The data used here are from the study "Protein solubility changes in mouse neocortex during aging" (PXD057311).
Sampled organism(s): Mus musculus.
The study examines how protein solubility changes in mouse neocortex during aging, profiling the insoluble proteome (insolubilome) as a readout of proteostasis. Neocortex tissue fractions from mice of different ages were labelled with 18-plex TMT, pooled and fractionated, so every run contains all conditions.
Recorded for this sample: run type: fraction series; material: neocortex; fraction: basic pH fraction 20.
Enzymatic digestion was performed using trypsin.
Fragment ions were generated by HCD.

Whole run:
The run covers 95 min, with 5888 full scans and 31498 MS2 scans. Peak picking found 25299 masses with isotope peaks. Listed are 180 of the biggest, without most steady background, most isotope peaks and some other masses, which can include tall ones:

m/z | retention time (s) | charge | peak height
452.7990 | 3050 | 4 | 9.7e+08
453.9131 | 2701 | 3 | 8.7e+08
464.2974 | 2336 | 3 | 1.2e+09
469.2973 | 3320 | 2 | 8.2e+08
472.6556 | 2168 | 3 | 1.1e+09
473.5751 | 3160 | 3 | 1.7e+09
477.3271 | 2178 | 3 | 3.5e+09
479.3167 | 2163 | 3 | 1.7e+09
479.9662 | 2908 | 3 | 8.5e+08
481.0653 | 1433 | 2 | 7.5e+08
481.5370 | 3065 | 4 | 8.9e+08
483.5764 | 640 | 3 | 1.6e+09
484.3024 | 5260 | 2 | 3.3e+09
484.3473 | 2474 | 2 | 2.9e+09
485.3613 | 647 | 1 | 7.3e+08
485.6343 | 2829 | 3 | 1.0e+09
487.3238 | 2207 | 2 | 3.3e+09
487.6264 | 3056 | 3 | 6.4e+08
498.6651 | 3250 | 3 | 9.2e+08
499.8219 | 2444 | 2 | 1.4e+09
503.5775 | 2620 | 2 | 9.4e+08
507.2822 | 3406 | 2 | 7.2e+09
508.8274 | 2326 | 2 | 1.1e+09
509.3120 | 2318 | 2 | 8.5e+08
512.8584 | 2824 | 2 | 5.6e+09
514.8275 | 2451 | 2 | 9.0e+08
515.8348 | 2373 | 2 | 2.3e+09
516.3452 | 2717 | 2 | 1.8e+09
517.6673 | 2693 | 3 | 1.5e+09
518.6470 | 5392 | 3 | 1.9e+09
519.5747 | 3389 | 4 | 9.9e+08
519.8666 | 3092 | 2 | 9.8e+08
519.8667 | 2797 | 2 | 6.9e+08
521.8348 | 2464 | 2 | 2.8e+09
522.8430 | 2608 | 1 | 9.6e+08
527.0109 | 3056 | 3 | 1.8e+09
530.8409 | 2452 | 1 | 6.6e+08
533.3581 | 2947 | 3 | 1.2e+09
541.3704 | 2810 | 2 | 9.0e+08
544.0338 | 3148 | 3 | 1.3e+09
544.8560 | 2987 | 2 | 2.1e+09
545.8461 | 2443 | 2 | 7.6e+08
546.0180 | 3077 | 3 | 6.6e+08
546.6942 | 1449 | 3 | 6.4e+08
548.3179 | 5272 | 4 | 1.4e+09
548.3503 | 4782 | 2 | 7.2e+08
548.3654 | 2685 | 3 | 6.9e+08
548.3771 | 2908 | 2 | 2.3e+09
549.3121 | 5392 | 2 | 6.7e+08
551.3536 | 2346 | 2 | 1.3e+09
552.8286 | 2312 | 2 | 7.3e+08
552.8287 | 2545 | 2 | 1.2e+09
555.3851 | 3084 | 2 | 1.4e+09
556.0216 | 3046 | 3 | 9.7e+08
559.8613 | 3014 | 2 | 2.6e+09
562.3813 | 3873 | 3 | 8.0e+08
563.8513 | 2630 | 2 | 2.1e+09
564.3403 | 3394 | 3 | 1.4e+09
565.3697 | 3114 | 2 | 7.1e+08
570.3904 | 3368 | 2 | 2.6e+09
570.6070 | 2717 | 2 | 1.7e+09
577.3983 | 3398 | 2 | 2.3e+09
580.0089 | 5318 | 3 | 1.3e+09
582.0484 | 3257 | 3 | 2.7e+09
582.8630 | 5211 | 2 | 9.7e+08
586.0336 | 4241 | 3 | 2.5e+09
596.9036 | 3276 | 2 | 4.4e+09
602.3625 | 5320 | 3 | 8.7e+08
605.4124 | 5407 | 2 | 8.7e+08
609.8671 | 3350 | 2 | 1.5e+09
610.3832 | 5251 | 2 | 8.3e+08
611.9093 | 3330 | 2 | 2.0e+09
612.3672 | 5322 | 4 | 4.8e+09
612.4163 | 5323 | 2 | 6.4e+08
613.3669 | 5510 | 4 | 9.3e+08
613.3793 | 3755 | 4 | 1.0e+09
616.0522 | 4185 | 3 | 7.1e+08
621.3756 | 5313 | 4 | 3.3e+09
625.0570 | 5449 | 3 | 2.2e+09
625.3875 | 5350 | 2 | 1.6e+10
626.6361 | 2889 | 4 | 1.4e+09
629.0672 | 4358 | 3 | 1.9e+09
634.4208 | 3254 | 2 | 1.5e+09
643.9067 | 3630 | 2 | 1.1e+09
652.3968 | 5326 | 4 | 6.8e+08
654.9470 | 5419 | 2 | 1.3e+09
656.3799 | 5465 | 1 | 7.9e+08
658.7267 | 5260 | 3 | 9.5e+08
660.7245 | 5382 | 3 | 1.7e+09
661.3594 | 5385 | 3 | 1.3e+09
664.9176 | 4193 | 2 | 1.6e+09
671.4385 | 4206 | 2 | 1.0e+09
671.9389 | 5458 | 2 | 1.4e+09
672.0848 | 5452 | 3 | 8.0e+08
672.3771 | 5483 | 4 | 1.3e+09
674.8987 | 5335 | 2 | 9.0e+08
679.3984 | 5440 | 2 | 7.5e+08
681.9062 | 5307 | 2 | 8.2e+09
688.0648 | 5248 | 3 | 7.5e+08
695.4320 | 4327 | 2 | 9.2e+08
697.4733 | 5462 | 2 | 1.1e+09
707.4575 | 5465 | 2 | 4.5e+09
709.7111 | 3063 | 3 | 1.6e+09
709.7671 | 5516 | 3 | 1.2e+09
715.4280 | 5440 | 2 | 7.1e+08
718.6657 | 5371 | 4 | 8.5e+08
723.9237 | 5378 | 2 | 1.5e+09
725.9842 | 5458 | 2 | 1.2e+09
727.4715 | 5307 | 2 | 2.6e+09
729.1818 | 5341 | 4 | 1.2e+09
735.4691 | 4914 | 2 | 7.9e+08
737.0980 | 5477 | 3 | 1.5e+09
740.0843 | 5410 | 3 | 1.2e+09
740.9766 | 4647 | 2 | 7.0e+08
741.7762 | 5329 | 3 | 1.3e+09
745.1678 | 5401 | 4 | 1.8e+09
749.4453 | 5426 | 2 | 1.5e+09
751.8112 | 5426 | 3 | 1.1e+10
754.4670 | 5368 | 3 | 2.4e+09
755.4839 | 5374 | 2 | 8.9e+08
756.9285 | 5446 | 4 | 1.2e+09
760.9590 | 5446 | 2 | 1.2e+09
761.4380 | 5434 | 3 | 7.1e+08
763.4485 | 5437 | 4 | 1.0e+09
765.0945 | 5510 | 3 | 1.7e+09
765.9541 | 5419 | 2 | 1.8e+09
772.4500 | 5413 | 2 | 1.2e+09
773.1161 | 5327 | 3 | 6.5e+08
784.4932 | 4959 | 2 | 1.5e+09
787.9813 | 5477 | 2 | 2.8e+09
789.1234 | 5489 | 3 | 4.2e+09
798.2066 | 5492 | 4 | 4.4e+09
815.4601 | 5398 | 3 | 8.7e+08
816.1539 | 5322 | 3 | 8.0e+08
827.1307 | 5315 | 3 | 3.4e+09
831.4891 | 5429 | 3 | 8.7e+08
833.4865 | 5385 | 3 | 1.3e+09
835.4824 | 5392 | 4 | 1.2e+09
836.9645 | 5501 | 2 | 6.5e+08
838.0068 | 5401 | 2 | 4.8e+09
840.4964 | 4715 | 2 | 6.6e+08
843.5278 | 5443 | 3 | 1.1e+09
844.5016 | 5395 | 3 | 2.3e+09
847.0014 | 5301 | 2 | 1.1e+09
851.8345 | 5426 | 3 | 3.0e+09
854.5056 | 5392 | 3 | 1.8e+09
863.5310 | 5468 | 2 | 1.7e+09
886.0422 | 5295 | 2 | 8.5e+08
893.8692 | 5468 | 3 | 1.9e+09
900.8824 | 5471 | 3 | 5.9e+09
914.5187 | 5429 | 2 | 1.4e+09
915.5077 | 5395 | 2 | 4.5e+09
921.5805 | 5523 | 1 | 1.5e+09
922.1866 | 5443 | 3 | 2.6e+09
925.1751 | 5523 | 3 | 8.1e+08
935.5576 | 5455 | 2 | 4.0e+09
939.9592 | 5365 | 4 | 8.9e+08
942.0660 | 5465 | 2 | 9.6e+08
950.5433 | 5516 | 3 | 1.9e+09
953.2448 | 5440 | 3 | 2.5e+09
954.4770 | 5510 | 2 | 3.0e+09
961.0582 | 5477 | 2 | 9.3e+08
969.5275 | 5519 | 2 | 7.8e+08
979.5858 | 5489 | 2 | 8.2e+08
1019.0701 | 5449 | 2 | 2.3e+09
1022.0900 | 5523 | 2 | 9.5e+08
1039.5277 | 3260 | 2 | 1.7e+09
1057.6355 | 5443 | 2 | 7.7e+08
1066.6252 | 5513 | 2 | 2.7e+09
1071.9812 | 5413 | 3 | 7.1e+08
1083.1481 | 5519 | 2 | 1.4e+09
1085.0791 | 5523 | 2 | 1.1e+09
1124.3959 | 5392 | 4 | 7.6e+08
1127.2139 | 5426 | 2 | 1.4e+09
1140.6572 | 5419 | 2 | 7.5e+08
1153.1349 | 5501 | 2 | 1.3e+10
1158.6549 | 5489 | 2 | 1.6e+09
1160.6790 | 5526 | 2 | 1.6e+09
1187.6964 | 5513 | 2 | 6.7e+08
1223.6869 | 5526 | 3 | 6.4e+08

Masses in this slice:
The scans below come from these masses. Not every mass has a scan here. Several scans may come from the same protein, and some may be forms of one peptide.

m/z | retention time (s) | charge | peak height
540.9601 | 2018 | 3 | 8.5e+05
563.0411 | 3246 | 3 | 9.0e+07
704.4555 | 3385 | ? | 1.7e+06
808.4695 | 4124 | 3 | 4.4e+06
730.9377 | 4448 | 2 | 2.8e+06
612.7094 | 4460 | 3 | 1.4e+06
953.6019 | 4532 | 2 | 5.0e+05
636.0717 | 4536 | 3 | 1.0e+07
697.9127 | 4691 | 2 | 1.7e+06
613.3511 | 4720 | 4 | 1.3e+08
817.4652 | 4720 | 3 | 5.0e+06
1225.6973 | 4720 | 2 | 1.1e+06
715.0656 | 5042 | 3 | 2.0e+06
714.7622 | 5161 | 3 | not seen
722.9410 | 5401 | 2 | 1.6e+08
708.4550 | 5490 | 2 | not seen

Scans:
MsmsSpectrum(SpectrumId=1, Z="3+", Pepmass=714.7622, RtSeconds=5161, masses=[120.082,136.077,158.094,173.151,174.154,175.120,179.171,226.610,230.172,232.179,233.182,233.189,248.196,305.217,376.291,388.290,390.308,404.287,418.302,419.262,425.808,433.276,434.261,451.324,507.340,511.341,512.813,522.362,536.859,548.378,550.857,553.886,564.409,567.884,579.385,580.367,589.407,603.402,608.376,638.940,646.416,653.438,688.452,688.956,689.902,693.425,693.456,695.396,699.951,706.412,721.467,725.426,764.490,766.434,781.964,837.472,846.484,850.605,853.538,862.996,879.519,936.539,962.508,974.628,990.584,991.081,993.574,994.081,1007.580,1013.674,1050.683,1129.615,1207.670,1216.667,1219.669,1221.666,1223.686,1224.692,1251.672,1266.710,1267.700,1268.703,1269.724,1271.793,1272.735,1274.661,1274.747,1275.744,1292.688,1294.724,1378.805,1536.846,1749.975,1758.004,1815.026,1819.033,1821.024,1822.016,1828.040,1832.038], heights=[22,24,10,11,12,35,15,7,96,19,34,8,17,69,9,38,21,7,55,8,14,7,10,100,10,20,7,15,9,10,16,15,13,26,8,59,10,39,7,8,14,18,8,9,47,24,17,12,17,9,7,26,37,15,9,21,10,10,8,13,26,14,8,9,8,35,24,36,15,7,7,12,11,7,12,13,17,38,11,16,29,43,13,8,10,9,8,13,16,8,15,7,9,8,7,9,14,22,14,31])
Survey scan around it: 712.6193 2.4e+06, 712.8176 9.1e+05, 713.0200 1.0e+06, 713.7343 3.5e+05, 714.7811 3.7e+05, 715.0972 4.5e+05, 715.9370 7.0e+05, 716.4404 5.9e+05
Fragment ions: 136.077 -> imm. Y, 305.217 -> tag ion, 390.308 -> a1, 418.302 -> b1, 425.808 -> b2²⁺, 451.324 -> y1, 507.340 -> b3²⁺, 550.857 -> b4²⁺, 580.367 -> y2, 689.902 -> b6²⁺, 693.456 -> y3, 725.426 -> b7²⁺, 764.490 -> y4, 781.964 -> b8²⁺, 846.484 -> b9²⁺, 850.605 -> b2, 862.996 -> y9²⁺, 879.519 -> y5, 1013.674 -> b3, 1129.615 -> y7, 1274.661 -> y8-H2O, 1292.688 -> y8, 1378.805 -> b6
Possible identities:
1. (tmtpro)-IK(tmtpro)YSYDALEK(tmtpro) (near certain)
From: Endoplasmic reticulum transmembrane helix translocase (Atp13a1, Q9EPE9)

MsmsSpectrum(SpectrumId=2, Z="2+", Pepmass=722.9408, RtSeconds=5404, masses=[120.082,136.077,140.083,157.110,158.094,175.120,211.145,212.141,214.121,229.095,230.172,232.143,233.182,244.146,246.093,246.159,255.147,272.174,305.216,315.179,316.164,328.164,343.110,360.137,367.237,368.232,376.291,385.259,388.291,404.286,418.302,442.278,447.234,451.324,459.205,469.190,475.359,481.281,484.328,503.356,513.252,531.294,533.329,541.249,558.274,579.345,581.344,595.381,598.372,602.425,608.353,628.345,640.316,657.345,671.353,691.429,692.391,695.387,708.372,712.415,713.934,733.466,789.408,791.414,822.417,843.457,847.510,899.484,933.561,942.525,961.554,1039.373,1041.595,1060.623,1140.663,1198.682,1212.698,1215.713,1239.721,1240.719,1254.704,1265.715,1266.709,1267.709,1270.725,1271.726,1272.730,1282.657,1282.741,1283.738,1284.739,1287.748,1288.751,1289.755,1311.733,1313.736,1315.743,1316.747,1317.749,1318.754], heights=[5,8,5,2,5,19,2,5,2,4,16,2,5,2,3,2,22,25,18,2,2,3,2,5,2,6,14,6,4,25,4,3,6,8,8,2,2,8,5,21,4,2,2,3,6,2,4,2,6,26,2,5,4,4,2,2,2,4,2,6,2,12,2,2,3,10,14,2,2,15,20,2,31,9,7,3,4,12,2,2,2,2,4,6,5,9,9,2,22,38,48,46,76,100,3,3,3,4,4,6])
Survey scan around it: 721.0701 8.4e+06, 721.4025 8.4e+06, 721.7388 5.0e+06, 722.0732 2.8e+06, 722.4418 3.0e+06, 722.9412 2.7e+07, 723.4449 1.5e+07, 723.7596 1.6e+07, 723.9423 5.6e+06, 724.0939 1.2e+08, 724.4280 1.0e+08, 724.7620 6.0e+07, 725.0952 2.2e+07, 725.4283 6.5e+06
Fragment ions: 157.110 -> y1-H2O, 158.094 -> y1-NH3, 175.120 -> y1, 255.147 -> y2-NH3, 272.174 -> y2, 305.216 -> tag ion, 328.164 -> int NNV, 360.137 -> int MNN, 368.232 -> y3-NH3, 376.291 -> a1, 385.259 -> y3, 404.286 -> b1, 459.205 -> int VMNN, 475.359 -> a2, 484.328 -> y4, 503.356 -> b2, 581.344 -> y5-NH3, 598.372 -> y5, 602.425 -> b3, 695.387 -> y6-NH3, 712.415 -> y6, 713.934 -> prec-H2O²⁺, 733.466 -> b4, 843.457 -> y7, 847.510 -> b5, 933.561 -> a6, 942.525 -> y8, 961.554 -> b6, 1041.595 -> y9, 1060.623 -> b7
Possible identities:
1. (tmtpro)-VVVMNNVLPR (near certain)
From: Phosphatidylinositol 4-phosphate 5-kinase type-1 gamma (Pip5k1c, O70161)

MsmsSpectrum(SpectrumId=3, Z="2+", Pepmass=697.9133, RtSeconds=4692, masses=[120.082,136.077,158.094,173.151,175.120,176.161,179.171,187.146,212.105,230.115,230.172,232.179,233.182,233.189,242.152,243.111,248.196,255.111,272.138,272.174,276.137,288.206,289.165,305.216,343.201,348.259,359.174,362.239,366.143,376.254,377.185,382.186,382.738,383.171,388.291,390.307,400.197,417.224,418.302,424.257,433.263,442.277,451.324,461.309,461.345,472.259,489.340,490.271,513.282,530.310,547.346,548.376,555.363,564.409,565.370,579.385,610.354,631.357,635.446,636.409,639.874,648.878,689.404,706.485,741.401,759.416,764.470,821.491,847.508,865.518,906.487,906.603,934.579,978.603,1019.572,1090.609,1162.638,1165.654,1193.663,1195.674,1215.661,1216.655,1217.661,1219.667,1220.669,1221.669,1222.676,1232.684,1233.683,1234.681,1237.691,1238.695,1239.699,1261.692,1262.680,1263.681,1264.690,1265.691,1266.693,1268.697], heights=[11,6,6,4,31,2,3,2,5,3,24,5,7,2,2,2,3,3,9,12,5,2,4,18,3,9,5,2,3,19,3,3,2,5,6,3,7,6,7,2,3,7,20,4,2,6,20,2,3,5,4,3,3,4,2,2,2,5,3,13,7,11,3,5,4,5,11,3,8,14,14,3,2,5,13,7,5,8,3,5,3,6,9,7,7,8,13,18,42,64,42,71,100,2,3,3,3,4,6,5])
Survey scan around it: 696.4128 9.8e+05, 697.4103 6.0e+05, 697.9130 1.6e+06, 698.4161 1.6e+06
Fragment ions: 120.082 -> imm. F, 158.094 -> y1-NH3, 175.120 -> y1, 272.138 -> y2-NH3, 289.165 -> y2, 305.216 -> tag ion, 343.201 -> int QTI, 348.259 -> a1, 359.174 -> int FQT-H2O, 376.254 -> b1, 377.185 -> int FQT, 400.197 -> y3-NH3, 417.224 -> y3, 461.345 -> a2, 489.340 -> b2, 490.271 -> int IFQT, 513.282 -> y4-NH3, 530.310 -> y4, 631.357 -> y5, 636.409 -> b3, 689.404 -> prec-NH3²⁺, 741.401 -> y6-H2O, 759.416 -> y6, 764.470 -> b4, 847.508 -> b5-H2O, 865.518 -> b5, 906.487 -> y7, 978.603 -> b6, 1019.572 -> y8
Possible identities:
1. (tmtpro)-AIFQTIQNR (near certain)
From: Importin-7 (Ipo7, Q9EPL8)

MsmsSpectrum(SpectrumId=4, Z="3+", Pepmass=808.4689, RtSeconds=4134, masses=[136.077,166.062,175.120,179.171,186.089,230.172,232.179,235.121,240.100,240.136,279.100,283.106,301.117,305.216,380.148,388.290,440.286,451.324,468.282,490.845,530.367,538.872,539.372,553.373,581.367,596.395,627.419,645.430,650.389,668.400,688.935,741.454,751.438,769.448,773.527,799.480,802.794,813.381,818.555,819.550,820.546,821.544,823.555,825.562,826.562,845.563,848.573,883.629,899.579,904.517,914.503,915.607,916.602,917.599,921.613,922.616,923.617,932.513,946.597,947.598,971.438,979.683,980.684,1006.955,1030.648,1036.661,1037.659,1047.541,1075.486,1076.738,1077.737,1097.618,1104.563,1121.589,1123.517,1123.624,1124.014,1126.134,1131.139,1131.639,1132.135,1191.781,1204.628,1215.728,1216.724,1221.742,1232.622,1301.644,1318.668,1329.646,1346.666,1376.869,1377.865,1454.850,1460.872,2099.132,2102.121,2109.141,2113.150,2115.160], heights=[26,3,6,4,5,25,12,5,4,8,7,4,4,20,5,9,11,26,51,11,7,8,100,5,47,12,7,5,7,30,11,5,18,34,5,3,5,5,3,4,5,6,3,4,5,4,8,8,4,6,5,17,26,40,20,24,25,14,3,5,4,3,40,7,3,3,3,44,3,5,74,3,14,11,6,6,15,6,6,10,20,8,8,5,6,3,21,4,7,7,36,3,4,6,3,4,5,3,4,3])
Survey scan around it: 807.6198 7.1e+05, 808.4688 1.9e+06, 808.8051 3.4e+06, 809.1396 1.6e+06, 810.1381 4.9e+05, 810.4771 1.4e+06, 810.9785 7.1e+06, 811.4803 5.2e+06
Fragment ions: 136.077 -> imm. Y, 186.089 -> int GQ, 279.100 -> int YD, 301.117 -> int DGQ, 305.216 -> tag ion, 380.148 -> int TYD, 440.286 -> a1, 451.324 -> y1, 468.282 -> b1, 490.845 -> y3²⁺, 530.367 -> int PK(tmtpro), 539.372 -> y4²⁺, 553.373 -> a2, 581.367 -> b2, 596.395 -> y5²⁺, 627.419 -> int PPK(tmtpro), 650.389 -> b3-H2O, 668.400 -> b3, 688.935 -> y7²⁺, 741.454 -> a4, 751.438 -> b4-H2O, 769.448 -> b4, 802.794 -> prec-NH3³⁺, 883.629 -> y2, 904.517 -> a5, 914.503 -> b5-H2O, 932.513 -> b5, 980.684 -> y3, 1047.541 -> b6, 1077.737 -> y4, 1104.563 -> b7, 1191.781 -> y5, 1204.628 -> a8, 1232.622 -> b8, 1318.668 -> a9, 1329.646 -> b9-NH3, 1346.666 -> b9, 1376.869 -> y7, 1377.865 -> y7 M+1
Possible identities:
1. (tmtpro)-YLSTYDGQNPPK(tmtpro)K(tmtpro) (near certain)
From: NF-kappa-B-repressing factor (Nkrf, Q8BY02)

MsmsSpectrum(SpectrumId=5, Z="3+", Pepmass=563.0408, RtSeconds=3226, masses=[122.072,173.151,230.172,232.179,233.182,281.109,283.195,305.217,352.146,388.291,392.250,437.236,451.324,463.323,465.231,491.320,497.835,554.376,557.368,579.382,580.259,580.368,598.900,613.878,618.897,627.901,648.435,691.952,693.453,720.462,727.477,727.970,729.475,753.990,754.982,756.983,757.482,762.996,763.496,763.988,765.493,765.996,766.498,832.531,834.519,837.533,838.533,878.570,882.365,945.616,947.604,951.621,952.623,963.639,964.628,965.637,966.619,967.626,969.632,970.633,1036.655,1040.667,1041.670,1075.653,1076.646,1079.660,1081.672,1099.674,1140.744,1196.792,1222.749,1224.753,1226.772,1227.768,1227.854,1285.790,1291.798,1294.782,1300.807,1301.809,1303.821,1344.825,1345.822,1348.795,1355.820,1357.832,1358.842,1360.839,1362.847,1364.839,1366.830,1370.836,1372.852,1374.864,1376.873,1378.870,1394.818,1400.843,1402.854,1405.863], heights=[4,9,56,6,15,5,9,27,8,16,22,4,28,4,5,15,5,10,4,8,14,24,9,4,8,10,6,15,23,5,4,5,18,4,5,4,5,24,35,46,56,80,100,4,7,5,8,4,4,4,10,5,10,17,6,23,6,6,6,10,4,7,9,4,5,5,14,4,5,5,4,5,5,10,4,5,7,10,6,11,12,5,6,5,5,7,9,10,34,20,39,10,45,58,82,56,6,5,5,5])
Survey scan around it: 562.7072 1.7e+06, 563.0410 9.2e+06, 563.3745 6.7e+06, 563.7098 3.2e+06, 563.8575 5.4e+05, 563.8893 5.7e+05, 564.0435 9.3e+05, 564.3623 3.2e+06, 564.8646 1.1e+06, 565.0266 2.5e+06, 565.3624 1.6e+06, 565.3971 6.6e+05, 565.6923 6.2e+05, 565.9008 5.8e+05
Fragment ions: 305.217 -> tag ion, 392.250 -> b1, 451.324 -> y1, 463.323 -> a2, 491.320 -> b2, 497.835 -> b4²⁺, 554.376 -> b5²⁺, 557.368 -> prec-NH3³⁺, 580.368 -> y2, 598.900 -> y5²⁺, 618.897 -> b6²⁺, 648.435 -> y6²⁺, 693.453 -> y3, 1196.792 -> y5
Possible identities:
1. (tmtpro)-SVAK(tmtpro)LEK(tmtpro) (very likely)
From: Isoform 2 of Tropomyosin alpha-3 chain (Tpm3, P21107-2) (or a close relative)

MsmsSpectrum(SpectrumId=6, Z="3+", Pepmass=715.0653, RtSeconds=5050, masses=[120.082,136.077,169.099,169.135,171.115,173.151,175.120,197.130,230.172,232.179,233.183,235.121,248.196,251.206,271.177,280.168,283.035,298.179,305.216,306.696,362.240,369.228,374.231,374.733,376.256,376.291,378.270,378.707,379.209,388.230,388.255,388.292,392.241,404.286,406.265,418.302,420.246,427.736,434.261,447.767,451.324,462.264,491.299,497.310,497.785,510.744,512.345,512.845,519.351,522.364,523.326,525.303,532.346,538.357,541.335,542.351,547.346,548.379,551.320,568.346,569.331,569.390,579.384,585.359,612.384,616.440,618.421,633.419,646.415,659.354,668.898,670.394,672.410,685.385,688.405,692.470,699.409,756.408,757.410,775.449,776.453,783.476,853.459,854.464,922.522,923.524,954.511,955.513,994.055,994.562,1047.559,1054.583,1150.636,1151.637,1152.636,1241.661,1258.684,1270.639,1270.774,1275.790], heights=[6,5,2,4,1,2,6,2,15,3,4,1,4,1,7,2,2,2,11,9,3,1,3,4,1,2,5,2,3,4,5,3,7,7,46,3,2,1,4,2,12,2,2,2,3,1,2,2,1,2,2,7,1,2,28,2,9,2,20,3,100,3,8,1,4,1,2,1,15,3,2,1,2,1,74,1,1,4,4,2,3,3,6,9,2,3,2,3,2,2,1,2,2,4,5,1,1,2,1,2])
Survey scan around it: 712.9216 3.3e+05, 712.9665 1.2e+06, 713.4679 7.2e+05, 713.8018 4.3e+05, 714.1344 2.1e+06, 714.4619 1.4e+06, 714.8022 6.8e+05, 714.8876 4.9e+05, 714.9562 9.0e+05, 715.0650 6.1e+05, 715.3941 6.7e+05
Fragment ions: 120.082 -> imm. F, 136.077 -> imm. Y, 175.120 -> y1, 271.177 -> b2²⁺, 305.216 -> tag ion, 306.696 -> b3²⁺, 376.291 -> a1, 378.707 -> y8²⁺, 388.230 -> b4²⁺, 404.286 -> b1, 612.384 -> b3, 659.354 -> y7, 685.385 -> b10-H2O²⁺, 756.408 -> y8, 775.449 -> b4, 853.459 -> y9, 922.522 -> b5, 954.511 -> y10, 1150.636 -> y12
Possible identities:
1. (tmtpro)-VHAYFAPVTPPPSVGGSR (near certain)
From: F-box/LRR-repeat protein 20 (Fbxl20, Q9CZV8)

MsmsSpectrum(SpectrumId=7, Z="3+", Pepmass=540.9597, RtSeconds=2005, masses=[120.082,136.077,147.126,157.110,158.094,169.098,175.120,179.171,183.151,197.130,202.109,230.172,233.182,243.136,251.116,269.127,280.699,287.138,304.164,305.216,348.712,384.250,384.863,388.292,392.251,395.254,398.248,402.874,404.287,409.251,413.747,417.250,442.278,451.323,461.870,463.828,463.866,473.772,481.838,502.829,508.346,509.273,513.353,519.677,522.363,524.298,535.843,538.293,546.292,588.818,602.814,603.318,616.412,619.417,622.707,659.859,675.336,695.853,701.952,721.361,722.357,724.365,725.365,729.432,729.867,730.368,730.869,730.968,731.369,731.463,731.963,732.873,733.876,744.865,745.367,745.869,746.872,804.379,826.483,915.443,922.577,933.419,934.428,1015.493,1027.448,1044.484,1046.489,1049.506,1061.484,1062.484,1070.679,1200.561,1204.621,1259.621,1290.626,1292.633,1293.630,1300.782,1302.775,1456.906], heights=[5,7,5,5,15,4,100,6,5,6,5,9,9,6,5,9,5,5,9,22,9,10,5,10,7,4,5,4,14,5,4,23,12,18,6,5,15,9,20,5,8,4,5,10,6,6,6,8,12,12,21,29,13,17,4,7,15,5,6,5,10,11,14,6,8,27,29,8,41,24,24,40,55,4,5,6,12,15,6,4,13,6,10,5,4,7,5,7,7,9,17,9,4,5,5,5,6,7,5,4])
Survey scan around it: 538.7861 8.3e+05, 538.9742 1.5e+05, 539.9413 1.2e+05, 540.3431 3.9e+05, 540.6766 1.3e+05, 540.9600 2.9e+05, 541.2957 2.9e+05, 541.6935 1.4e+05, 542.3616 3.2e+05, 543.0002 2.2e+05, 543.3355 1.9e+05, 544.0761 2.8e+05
Fragment ions: 157.110 -> y1-H2O, 158.094 -> y1-NH3, 175.120 -> y1, 280.699 -> b2²⁺, 287.138 -> y2-NH3, 304.164 -> y2, 305.216 -> tag ion, 404.287 -> b1, 409.251 -> b4²⁺, 417.250 -> y3, 473.772 -> b5²⁺, 538.293 -> b6²⁺, 546.292 -> y4, 602.814 -> b7²⁺, 603.318 -> b7²⁺ M+1, 675.336 -> y5, 804.379 -> y6, 933.419 -> y7, 1061.484 -> y8, 1200.561 -> y9-NH3, 1204.621 -> b7
Possible identities:
1. (tmtpro)-VRQEEEELER (near certain)
From: Ankyrin repeat domain-containing protein 13B (Ankrd13b, Q5F259)

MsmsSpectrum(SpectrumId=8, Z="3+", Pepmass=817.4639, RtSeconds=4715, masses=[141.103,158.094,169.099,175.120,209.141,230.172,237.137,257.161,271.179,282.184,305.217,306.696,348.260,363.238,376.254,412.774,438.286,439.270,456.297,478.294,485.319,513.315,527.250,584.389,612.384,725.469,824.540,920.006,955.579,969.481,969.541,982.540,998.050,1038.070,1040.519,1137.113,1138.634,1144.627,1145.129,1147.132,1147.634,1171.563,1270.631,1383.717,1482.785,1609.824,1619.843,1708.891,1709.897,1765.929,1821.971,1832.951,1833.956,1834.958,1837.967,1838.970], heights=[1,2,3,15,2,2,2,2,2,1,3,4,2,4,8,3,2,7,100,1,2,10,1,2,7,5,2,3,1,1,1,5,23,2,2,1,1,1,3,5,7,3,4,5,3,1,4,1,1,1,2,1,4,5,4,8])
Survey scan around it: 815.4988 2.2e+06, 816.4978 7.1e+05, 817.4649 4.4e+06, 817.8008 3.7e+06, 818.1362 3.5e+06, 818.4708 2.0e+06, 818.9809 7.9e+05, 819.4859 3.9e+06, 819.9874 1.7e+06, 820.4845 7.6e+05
Fragment ions: 141.103 -> int PA-CO, 158.094 -> y1-NH3, 169.099 -> int PA, 175.120 -> y1, 209.141 -> int HV-CO, 237.137 -> int HV, 257.161 -> b2²⁺, 271.179 -> y2-NH3, 282.184 -> int PAL, 305.217 -> tag ion, 306.696 -> b3²⁺, 348.260 -> a1, 363.238 -> b4²⁺, 376.254 -> b1, 412.774 -> b5²⁺, 438.286 -> y4-H2O, 439.270 -> y4-NH3, 456.297 -> y4, 478.294 -> b6²⁺, 485.319 -> a2, 513.315 -> b2, 527.250 -> int PNSID, 584.389 -> a3, 612.384 -> b3, 725.469 -> b4, 824.540 -> b5, 920.006 -> y17²⁺, 955.579 -> b6, 969.541 -> y18²⁺, 982.540 -> y9, 998.050 -> b16²⁺, 1038.070 -> y19²⁺, 1138.634 -> y10, 1609.824 -> y15-NH3, 1708.891 -> y16-NH3, 1709.897 -> y16-NH3 M+1, 1821.971 -> y17-NH3
Possible identities:
1. (tmtpro)-AHVIVMAATNRPNSIDPALR (near certain)
From: Transitional endoplasmic reticulum ATPase (Vcp, Q01853)

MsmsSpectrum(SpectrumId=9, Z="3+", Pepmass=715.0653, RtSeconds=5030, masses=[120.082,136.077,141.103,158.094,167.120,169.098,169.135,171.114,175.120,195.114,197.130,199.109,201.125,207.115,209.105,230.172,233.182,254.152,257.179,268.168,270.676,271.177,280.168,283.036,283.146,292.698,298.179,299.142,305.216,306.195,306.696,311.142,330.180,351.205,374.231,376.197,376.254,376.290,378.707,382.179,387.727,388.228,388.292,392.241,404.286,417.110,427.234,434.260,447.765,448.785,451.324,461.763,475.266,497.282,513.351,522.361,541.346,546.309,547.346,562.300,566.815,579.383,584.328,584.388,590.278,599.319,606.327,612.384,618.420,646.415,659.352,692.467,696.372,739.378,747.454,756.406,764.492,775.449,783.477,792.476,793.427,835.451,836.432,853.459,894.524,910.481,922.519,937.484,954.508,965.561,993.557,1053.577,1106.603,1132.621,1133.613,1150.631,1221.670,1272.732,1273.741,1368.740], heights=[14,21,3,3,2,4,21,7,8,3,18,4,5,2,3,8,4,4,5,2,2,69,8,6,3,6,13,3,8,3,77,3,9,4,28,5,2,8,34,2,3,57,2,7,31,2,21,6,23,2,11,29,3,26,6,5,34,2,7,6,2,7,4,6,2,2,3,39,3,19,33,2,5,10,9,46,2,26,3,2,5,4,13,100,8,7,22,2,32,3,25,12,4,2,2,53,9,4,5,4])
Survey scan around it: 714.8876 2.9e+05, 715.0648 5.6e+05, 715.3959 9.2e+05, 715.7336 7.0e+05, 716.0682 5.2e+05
The same precursor as scan 6 and at about the same time. Recurring here: that scan's b5, y1, y7, y8, y8²⁺, y9, y10 and y12.
Fragment ions: 120.082 -> imm. F, 136.077 -> imm. Y, 141.103 -> int AP-CO, 158.094 -> y1-NH3, 167.120 -> int PP-CO, 169.098 -> int AP, 169.135 -> int PV-CO, 171.114 -> int TP-CO, 175.120 -> y1, 195.114 -> int PP, 197.130 -> int PV, 199.109 -> int TP, 201.125 -> int VT, 209.105 -> int HA, 268.168 -> int APV, 271.177 -> b2²⁺, 280.168 -> int PVT-H2O, 283.146 -> int YF-CO, 298.179 -> int PVT, 305.216 -> tag ion, 306.696 -> b3²⁺, 311.142 -> int YF, 330.180 -> y7²⁺, 376.197 -> y4, 376.290 -> a1, 378.707 -> y8²⁺, 382.179 -> int AYF, 388.228 -> b4²⁺, 404.286 -> b1, 427.234 -> y9²⁺, 461.763 -> b5²⁺, 475.266 -> y5, 497.282 -> b6²⁺, 513.351 -> a2, 541.346 -> b2, 562.300 -> y6, 566.815 -> y12-H2O²⁺, 584.388 -> a3, 612.384 -> b3, 659.352 -> y7, 739.378 -> y8-NH3, 747.454 -> a4, 756.406 -> y8, 775.449 -> b4, 835.451 -> y9-H2O, 836.432 -> y9-NH3, 853.459 -> y9, 894.524 -> a5, 922.519 -> b5, 937.484 -> y10-NH3, 954.508 -> y10, 965.561 -> a6, 993.557 -> b6, 1053.577 -> y11, 1132.621 -> y12-H2O, 1133.613 -> y12-NH3, 1150.631 -> y12, 1221.670 -> y13, 1368.740 -> y14
Possible identities:
1. (tmtpro)-VHAYFAPVTPPPSVGGSR (near certain)
From: F-box/LRR-repeat protein 20 (Fbxl20, Q9CZV8)

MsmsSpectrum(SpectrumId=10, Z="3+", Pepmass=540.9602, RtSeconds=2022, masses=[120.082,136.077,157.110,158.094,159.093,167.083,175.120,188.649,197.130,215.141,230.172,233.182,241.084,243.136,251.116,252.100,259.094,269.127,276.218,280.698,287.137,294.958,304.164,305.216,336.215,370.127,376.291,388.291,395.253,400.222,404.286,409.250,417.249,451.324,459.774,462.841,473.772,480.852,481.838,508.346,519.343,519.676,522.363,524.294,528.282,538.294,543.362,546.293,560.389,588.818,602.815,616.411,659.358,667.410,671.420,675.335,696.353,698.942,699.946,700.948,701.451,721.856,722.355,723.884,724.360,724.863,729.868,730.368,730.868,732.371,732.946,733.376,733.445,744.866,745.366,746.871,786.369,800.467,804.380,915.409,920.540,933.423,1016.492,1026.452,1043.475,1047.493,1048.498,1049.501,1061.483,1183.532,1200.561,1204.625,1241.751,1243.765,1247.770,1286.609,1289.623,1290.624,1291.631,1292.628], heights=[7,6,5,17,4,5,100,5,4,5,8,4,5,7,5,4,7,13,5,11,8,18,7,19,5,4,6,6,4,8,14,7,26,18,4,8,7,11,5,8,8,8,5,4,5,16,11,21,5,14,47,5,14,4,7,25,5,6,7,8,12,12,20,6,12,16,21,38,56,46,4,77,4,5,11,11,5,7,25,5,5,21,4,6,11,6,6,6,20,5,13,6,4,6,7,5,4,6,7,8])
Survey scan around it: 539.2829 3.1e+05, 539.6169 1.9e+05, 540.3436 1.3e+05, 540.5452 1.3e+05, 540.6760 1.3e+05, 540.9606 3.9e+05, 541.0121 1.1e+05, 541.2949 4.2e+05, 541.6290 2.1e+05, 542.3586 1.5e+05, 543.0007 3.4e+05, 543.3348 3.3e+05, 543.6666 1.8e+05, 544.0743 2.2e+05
The same precursor as scan 7 and at about the same time. Shared peaks include that scan's y1, y2, y3, y4, y5, y6, y7 and y8.
Fragment ions: 157.110 -> y1-H2O, 158.094 -> y1-NH3, 175.120 -> y1, 215.141 -> int EL-CO, 241.084 -> int EE-H2O, 243.136 -> int EL, 259.094 -> int EE, 280.698 -> b2²⁺, 287.137 -> y2-NH3, 304.164 -> y2, 305.216 -> tag ion, 336.215 -> b3-NH3²⁺, 376.291 -> a1, 400.222 -> y3-NH3, 404.286 -> b1, 409.250 -> b4²⁺, 417.249 -> y3, 473.772 -> b5²⁺, 528.282 -> y4-H2O, 538.294 -> b6²⁺, 543.362 -> b2-NH3, 546.293 -> y4, 560.389 -> b2, 602.815 -> b7²⁺, 659.358 -> b8²⁺, 671.420 -> b3-NH3, 675.335 -> y5, 723.884 -> b9²⁺, 786.369 -> y6-H2O, 800.467 -> b4-NH3, 804.380 -> y6, 915.409 -> y7-H2O, 933.423 -> y7, 1043.475 -> y8-H2O, 1061.483 -> y8, 1200.561 -> y9-NH3, 1204.625 -> b7
Possible identities:
1. (tmtpro)-VRQEEEELER (near certain)
From: Ankyrin repeat domain-containing protein 13B (Ankrd13b, Q5F259)

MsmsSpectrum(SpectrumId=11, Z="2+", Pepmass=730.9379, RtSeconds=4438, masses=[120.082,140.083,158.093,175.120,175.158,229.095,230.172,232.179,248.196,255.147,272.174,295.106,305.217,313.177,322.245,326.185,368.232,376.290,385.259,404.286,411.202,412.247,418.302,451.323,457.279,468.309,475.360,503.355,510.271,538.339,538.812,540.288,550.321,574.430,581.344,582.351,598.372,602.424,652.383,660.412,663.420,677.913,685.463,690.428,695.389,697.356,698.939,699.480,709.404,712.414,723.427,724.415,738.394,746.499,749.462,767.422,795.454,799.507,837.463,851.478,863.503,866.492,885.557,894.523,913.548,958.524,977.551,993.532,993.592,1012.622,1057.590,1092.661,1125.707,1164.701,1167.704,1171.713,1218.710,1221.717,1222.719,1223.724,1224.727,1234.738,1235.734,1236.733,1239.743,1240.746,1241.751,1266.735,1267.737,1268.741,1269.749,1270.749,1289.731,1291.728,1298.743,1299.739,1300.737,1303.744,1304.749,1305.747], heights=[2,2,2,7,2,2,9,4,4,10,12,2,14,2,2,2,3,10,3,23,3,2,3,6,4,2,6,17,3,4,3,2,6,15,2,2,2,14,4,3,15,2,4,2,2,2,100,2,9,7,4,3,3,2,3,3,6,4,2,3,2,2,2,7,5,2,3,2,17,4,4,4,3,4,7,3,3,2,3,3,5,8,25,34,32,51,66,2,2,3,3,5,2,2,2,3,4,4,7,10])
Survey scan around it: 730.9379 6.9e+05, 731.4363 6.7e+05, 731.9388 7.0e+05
Relative to scan 2, this peptide measures about 15.99 Da heavier. Shared peaks include that scan's b1, b2, b3, y1, y2, y3, y5 and y6. Moved by the same mass: that scan's b4 to 749.462, b5 to 863.503, b6 to 977.551, y8 to 958.524, y9 to 1057.590.
Fragment ions: 158.093 -> y1-NH3, 175.120 -> y1, 255.147 -> y2-NH3, 272.174 -> y2, 305.217 -> tag ion, 368.232 -> y3-NH3, 376.290 -> a1, 385.259 -> y3, 404.286 -> b1, 475.360 -> a2, 503.355 -> b2, 574.430 -> a3, 581.344 -> y5-NH3, 598.372 -> y5, 602.424 -> b3, 685.463 -> b4-CH4SO, 695.389 -> y6-NH3, 698.939 -> prec-CH4SO²⁺, 712.414 -> y6, 749.462 -> b4, 795.454 -> y7-CH4SO, 799.507 -> b5-CH4SO, 863.503 -> b5, 894.523 -> y8-CH4SO, 913.548 -> b6-CH4SO, 958.524 -> y8, 977.551 -> b6, 993.592 -> y9-CH4SO, 1012.622 -> b7-CH4SO, 1057.590 -> y9, 1125.707 -> b8-CH4SO, 1268.741 -> b9-H2O, 1269.749 -> b9-H2O M+1, 1270.749 -> b9-H2O M+2
Possible identities:
1. (tmtpro)-VVVM(ox)NNVLPR (near certain)
From: Phosphatidylinositol 4-phosphate 5-kinase type-1 gamma (Pip5k1c, O70161)

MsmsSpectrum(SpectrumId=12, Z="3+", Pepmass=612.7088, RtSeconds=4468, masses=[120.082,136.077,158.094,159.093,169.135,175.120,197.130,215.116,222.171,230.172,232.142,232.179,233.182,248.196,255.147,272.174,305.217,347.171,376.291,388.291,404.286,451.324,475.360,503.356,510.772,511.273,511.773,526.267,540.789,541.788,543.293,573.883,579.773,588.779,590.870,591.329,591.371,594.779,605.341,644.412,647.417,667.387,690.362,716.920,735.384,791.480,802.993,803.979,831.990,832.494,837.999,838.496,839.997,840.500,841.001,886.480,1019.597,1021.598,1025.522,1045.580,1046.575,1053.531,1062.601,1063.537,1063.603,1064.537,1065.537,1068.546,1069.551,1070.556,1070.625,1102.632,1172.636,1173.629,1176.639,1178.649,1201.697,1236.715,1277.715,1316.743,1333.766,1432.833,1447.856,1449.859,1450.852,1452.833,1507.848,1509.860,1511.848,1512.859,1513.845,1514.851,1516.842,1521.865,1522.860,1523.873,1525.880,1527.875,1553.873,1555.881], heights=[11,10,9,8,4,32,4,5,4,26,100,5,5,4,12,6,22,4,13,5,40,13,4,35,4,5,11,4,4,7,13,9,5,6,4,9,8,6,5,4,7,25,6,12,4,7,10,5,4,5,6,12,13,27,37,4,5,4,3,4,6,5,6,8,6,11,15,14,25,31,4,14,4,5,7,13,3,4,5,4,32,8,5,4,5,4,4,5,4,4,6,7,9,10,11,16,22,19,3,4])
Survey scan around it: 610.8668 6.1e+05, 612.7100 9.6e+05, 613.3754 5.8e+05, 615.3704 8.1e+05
Fragment ions: 120.082 -> imm. F, 158.094 -> y1-NH3, 175.120 -> y1, 215.116 -> y2-NH3, 232.142 -> y2, 305.217 -> tag ion, 347.171 -> y3, 376.291 -> a1, 404.286 -> b1, 475.360 -> a2, 503.356 -> b2, 526.267 -> y5-NH3, 543.293 -> y5, 573.883 -> b6²⁺, 644.412 -> int PGGK(tmtpro), 647.417 -> b7²⁺, 667.387 -> y10²⁺, 690.362 -> y6, 716.920 -> y11²⁺, 791.480 -> int PGGK(tmtpro)F, 802.993 -> b10²⁺, 1236.715 -> y9, 1316.743 -> y10-NH3, 1333.766 -> y10, 1432.833 -> y11
Possible identities:
1. (tmtpro)-VVPGGK(tmtpro)FPVDGR (near certain)
From: Copper-transporting ATPase 1 (Atp7a, Q64430)

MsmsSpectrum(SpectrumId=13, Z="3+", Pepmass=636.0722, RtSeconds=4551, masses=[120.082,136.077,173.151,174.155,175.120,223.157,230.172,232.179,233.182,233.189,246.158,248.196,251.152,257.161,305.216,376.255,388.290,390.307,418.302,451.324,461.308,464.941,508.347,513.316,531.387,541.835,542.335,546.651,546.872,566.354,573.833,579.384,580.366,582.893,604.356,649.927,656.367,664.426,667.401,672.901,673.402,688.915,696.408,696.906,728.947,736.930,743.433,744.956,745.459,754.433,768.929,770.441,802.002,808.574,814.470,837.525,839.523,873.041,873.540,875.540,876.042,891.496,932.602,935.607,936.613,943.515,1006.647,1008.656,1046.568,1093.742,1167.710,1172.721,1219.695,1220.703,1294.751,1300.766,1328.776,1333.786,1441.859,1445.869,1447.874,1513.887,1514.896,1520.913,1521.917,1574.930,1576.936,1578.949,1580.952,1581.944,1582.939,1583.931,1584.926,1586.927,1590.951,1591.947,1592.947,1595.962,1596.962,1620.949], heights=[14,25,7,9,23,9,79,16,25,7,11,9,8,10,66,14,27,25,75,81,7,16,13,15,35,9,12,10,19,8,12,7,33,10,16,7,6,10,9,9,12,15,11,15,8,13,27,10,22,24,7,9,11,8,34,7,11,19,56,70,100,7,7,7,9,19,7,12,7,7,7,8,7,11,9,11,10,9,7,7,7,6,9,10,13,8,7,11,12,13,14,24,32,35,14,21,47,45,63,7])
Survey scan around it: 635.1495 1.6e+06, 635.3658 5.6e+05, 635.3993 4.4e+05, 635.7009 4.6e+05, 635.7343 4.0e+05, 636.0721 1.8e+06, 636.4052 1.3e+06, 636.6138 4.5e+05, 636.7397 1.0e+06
Fragment ions: 136.077 -> imm. Y, 305.216 -> tag ion, 390.307 -> a1, 418.302 -> b1, 451.324 -> y1, 531.387 -> b2, 546.872 -> b4²⁺, 580.366 -> y2, 743.433 -> y3, 744.956 -> y7²⁺, 814.470 -> y4, 943.515 -> y5
Possible identities:
1. (tmtpro)-IIK(tmtpro)EAYEK(tmtpro) (near certain)
From: Spartin (Spart, Q8R1X6)

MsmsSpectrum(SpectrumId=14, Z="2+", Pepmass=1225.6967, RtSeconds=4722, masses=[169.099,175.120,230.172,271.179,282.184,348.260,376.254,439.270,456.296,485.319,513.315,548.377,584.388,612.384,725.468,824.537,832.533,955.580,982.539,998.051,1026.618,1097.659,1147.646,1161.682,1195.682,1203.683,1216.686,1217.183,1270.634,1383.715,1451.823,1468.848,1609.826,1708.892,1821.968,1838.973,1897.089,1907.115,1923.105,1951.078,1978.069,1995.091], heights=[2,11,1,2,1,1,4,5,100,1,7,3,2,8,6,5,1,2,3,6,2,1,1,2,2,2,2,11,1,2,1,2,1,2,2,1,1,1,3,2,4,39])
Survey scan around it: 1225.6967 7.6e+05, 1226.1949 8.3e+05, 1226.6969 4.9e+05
The same neutral mass as scan 8, at another charge and at about the same time. Shared peaks include that scan's b3, b4, b5, b6, b16²⁺, y1, y4 and y9.
Fragment ions: 169.099 -> int PA, 175.120 -> y1, 271.179 -> y2-NH3, 282.184 -> int PAL, 348.260 -> a1, 376.254 -> b1, 439.270 -> y4-NH3, 456.296 -> y4, 485.319 -> a2, 513.315 -> b2, 584.388 -> a3, 612.384 -> b3, 725.468 -> b4, 824.537 -> b5, 955.580 -> b6, 982.539 -> y9, 998.051 -> b16²⁺, 1026.618 -> b7, 1097.659 -> b8, 1216.686 -> prec-H2O²⁺, 1217.183 -> prec-NH3²⁺, 1451.823 -> b11-NH3, 1468.848 -> b11, 1609.826 -> y15-NH3, 1708.892 -> y16-NH3, 1821.968 -> y17-NH3, 1978.069 -> b16-NH3, 1995.091 -> b16
Possible identities:
1. (tmtpro)-AHVIVMAATNRPNSIDPALR (near certain)
From: Transitional endoplasmic reticulum ATPase (Vcp, Q01853)

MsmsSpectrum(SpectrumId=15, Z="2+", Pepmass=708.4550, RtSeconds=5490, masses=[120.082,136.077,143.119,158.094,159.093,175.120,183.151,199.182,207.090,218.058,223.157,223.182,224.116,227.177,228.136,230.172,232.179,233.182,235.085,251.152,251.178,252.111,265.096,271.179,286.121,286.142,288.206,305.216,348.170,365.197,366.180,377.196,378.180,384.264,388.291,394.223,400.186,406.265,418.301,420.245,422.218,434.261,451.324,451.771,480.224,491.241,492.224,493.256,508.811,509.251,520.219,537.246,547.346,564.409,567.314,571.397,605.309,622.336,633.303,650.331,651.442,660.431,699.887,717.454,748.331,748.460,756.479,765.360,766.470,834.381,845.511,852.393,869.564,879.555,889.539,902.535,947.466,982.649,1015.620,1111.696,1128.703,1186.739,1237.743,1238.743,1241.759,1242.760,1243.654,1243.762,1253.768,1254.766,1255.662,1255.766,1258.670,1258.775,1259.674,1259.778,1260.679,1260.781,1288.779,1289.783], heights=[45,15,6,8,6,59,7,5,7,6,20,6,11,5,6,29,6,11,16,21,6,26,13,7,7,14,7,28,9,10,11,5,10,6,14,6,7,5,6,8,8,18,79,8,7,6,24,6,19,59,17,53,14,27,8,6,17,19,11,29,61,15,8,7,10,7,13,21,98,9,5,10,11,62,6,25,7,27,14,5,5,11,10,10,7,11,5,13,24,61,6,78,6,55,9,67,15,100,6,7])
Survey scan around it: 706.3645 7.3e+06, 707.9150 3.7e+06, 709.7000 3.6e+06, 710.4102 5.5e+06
Fragment ions: 158.094 -> y1-NH3, 175.120 -> y1, 271.179 -> y2-NH3, 288.206 -> y2, 305.216 -> tag ion, 384.264 -> y3-NH3, 406.265 -> a1, 434.261 -> b1, 547.346 -> b2, 571.397 -> y5, 660.431 -> b3, 717.454 -> b4, 756.479 -> y7, 845.511 -> b5, 869.564 -> y8, 902.535 -> b6, 982.649 -> y9, 1015.620 -> b7, 1128.703 -> b8
Possible identities:
1. (tmtpro)-ELLGQGLLLR (very likely)
From: Eukaryotic translation initiation factor 3 subunit C (Eif3c, Q8R1B4)

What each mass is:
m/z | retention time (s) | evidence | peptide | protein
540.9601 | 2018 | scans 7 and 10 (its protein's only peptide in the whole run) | (tmtpro)-VRQEEEELER | Ankrd13b (rests on one peptide)
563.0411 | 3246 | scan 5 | (tmtpro)-SVAK(tmtpro)LEK(tmtpro) | Tpm3 (or a close relative)
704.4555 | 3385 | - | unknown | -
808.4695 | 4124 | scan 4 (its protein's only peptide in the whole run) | (tmtpro)-YLSTYDGQNPPK(tmtpro)K(tmtpro) | Nkrf (rests on one peptide)
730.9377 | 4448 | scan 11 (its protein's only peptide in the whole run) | (tmtpro)-VVVM(ox)NNVLPR | Pip5k1c (rests on one peptide)
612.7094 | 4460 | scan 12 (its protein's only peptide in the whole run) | (tmtpro)-VVPGGK(tmtpro)FPVDGR | Atp7a (rests on one peptide)
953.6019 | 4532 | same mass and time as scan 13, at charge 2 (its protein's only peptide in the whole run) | (tmtpro)-IIK(tmtpro)EAYEK(tmtpro) | Spart (rests on one peptide)
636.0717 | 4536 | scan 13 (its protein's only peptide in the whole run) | (tmtpro)-IIK(tmtpro)EAYEK(tmtpro) | Spart (rests on one peptide)
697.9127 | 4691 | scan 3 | (tmtpro)-AIFQTIQNR | Ipo7
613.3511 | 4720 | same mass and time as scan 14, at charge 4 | (tmtpro)-AHVIVMAATNRPNSIDPALR | Vcp
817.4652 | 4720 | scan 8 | (tmtpro)-AHVIVMAATNRPNSIDPALR | Vcp
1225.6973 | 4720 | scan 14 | (tmtpro)-AHVIVMAATNRPNSIDPALR | Vcp
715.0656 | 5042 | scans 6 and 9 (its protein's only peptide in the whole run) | (tmtpro)-VHAYFAPVTPPPSVGGSR | Fbxl20 (rests on one peptide)
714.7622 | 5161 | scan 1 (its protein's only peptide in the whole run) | (tmtpro)-IK(tmtpro)YSYDALEK(tmtpro) | Atp13a1 (rests on one peptide)
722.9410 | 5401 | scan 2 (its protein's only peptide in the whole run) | (tmtpro)-VVVMNNVLPR | Pip5k1c (rests on one peptide)
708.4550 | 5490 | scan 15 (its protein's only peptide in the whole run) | (tmtpro)-ELLGQGLLLR | Eif3c (rests on one peptide)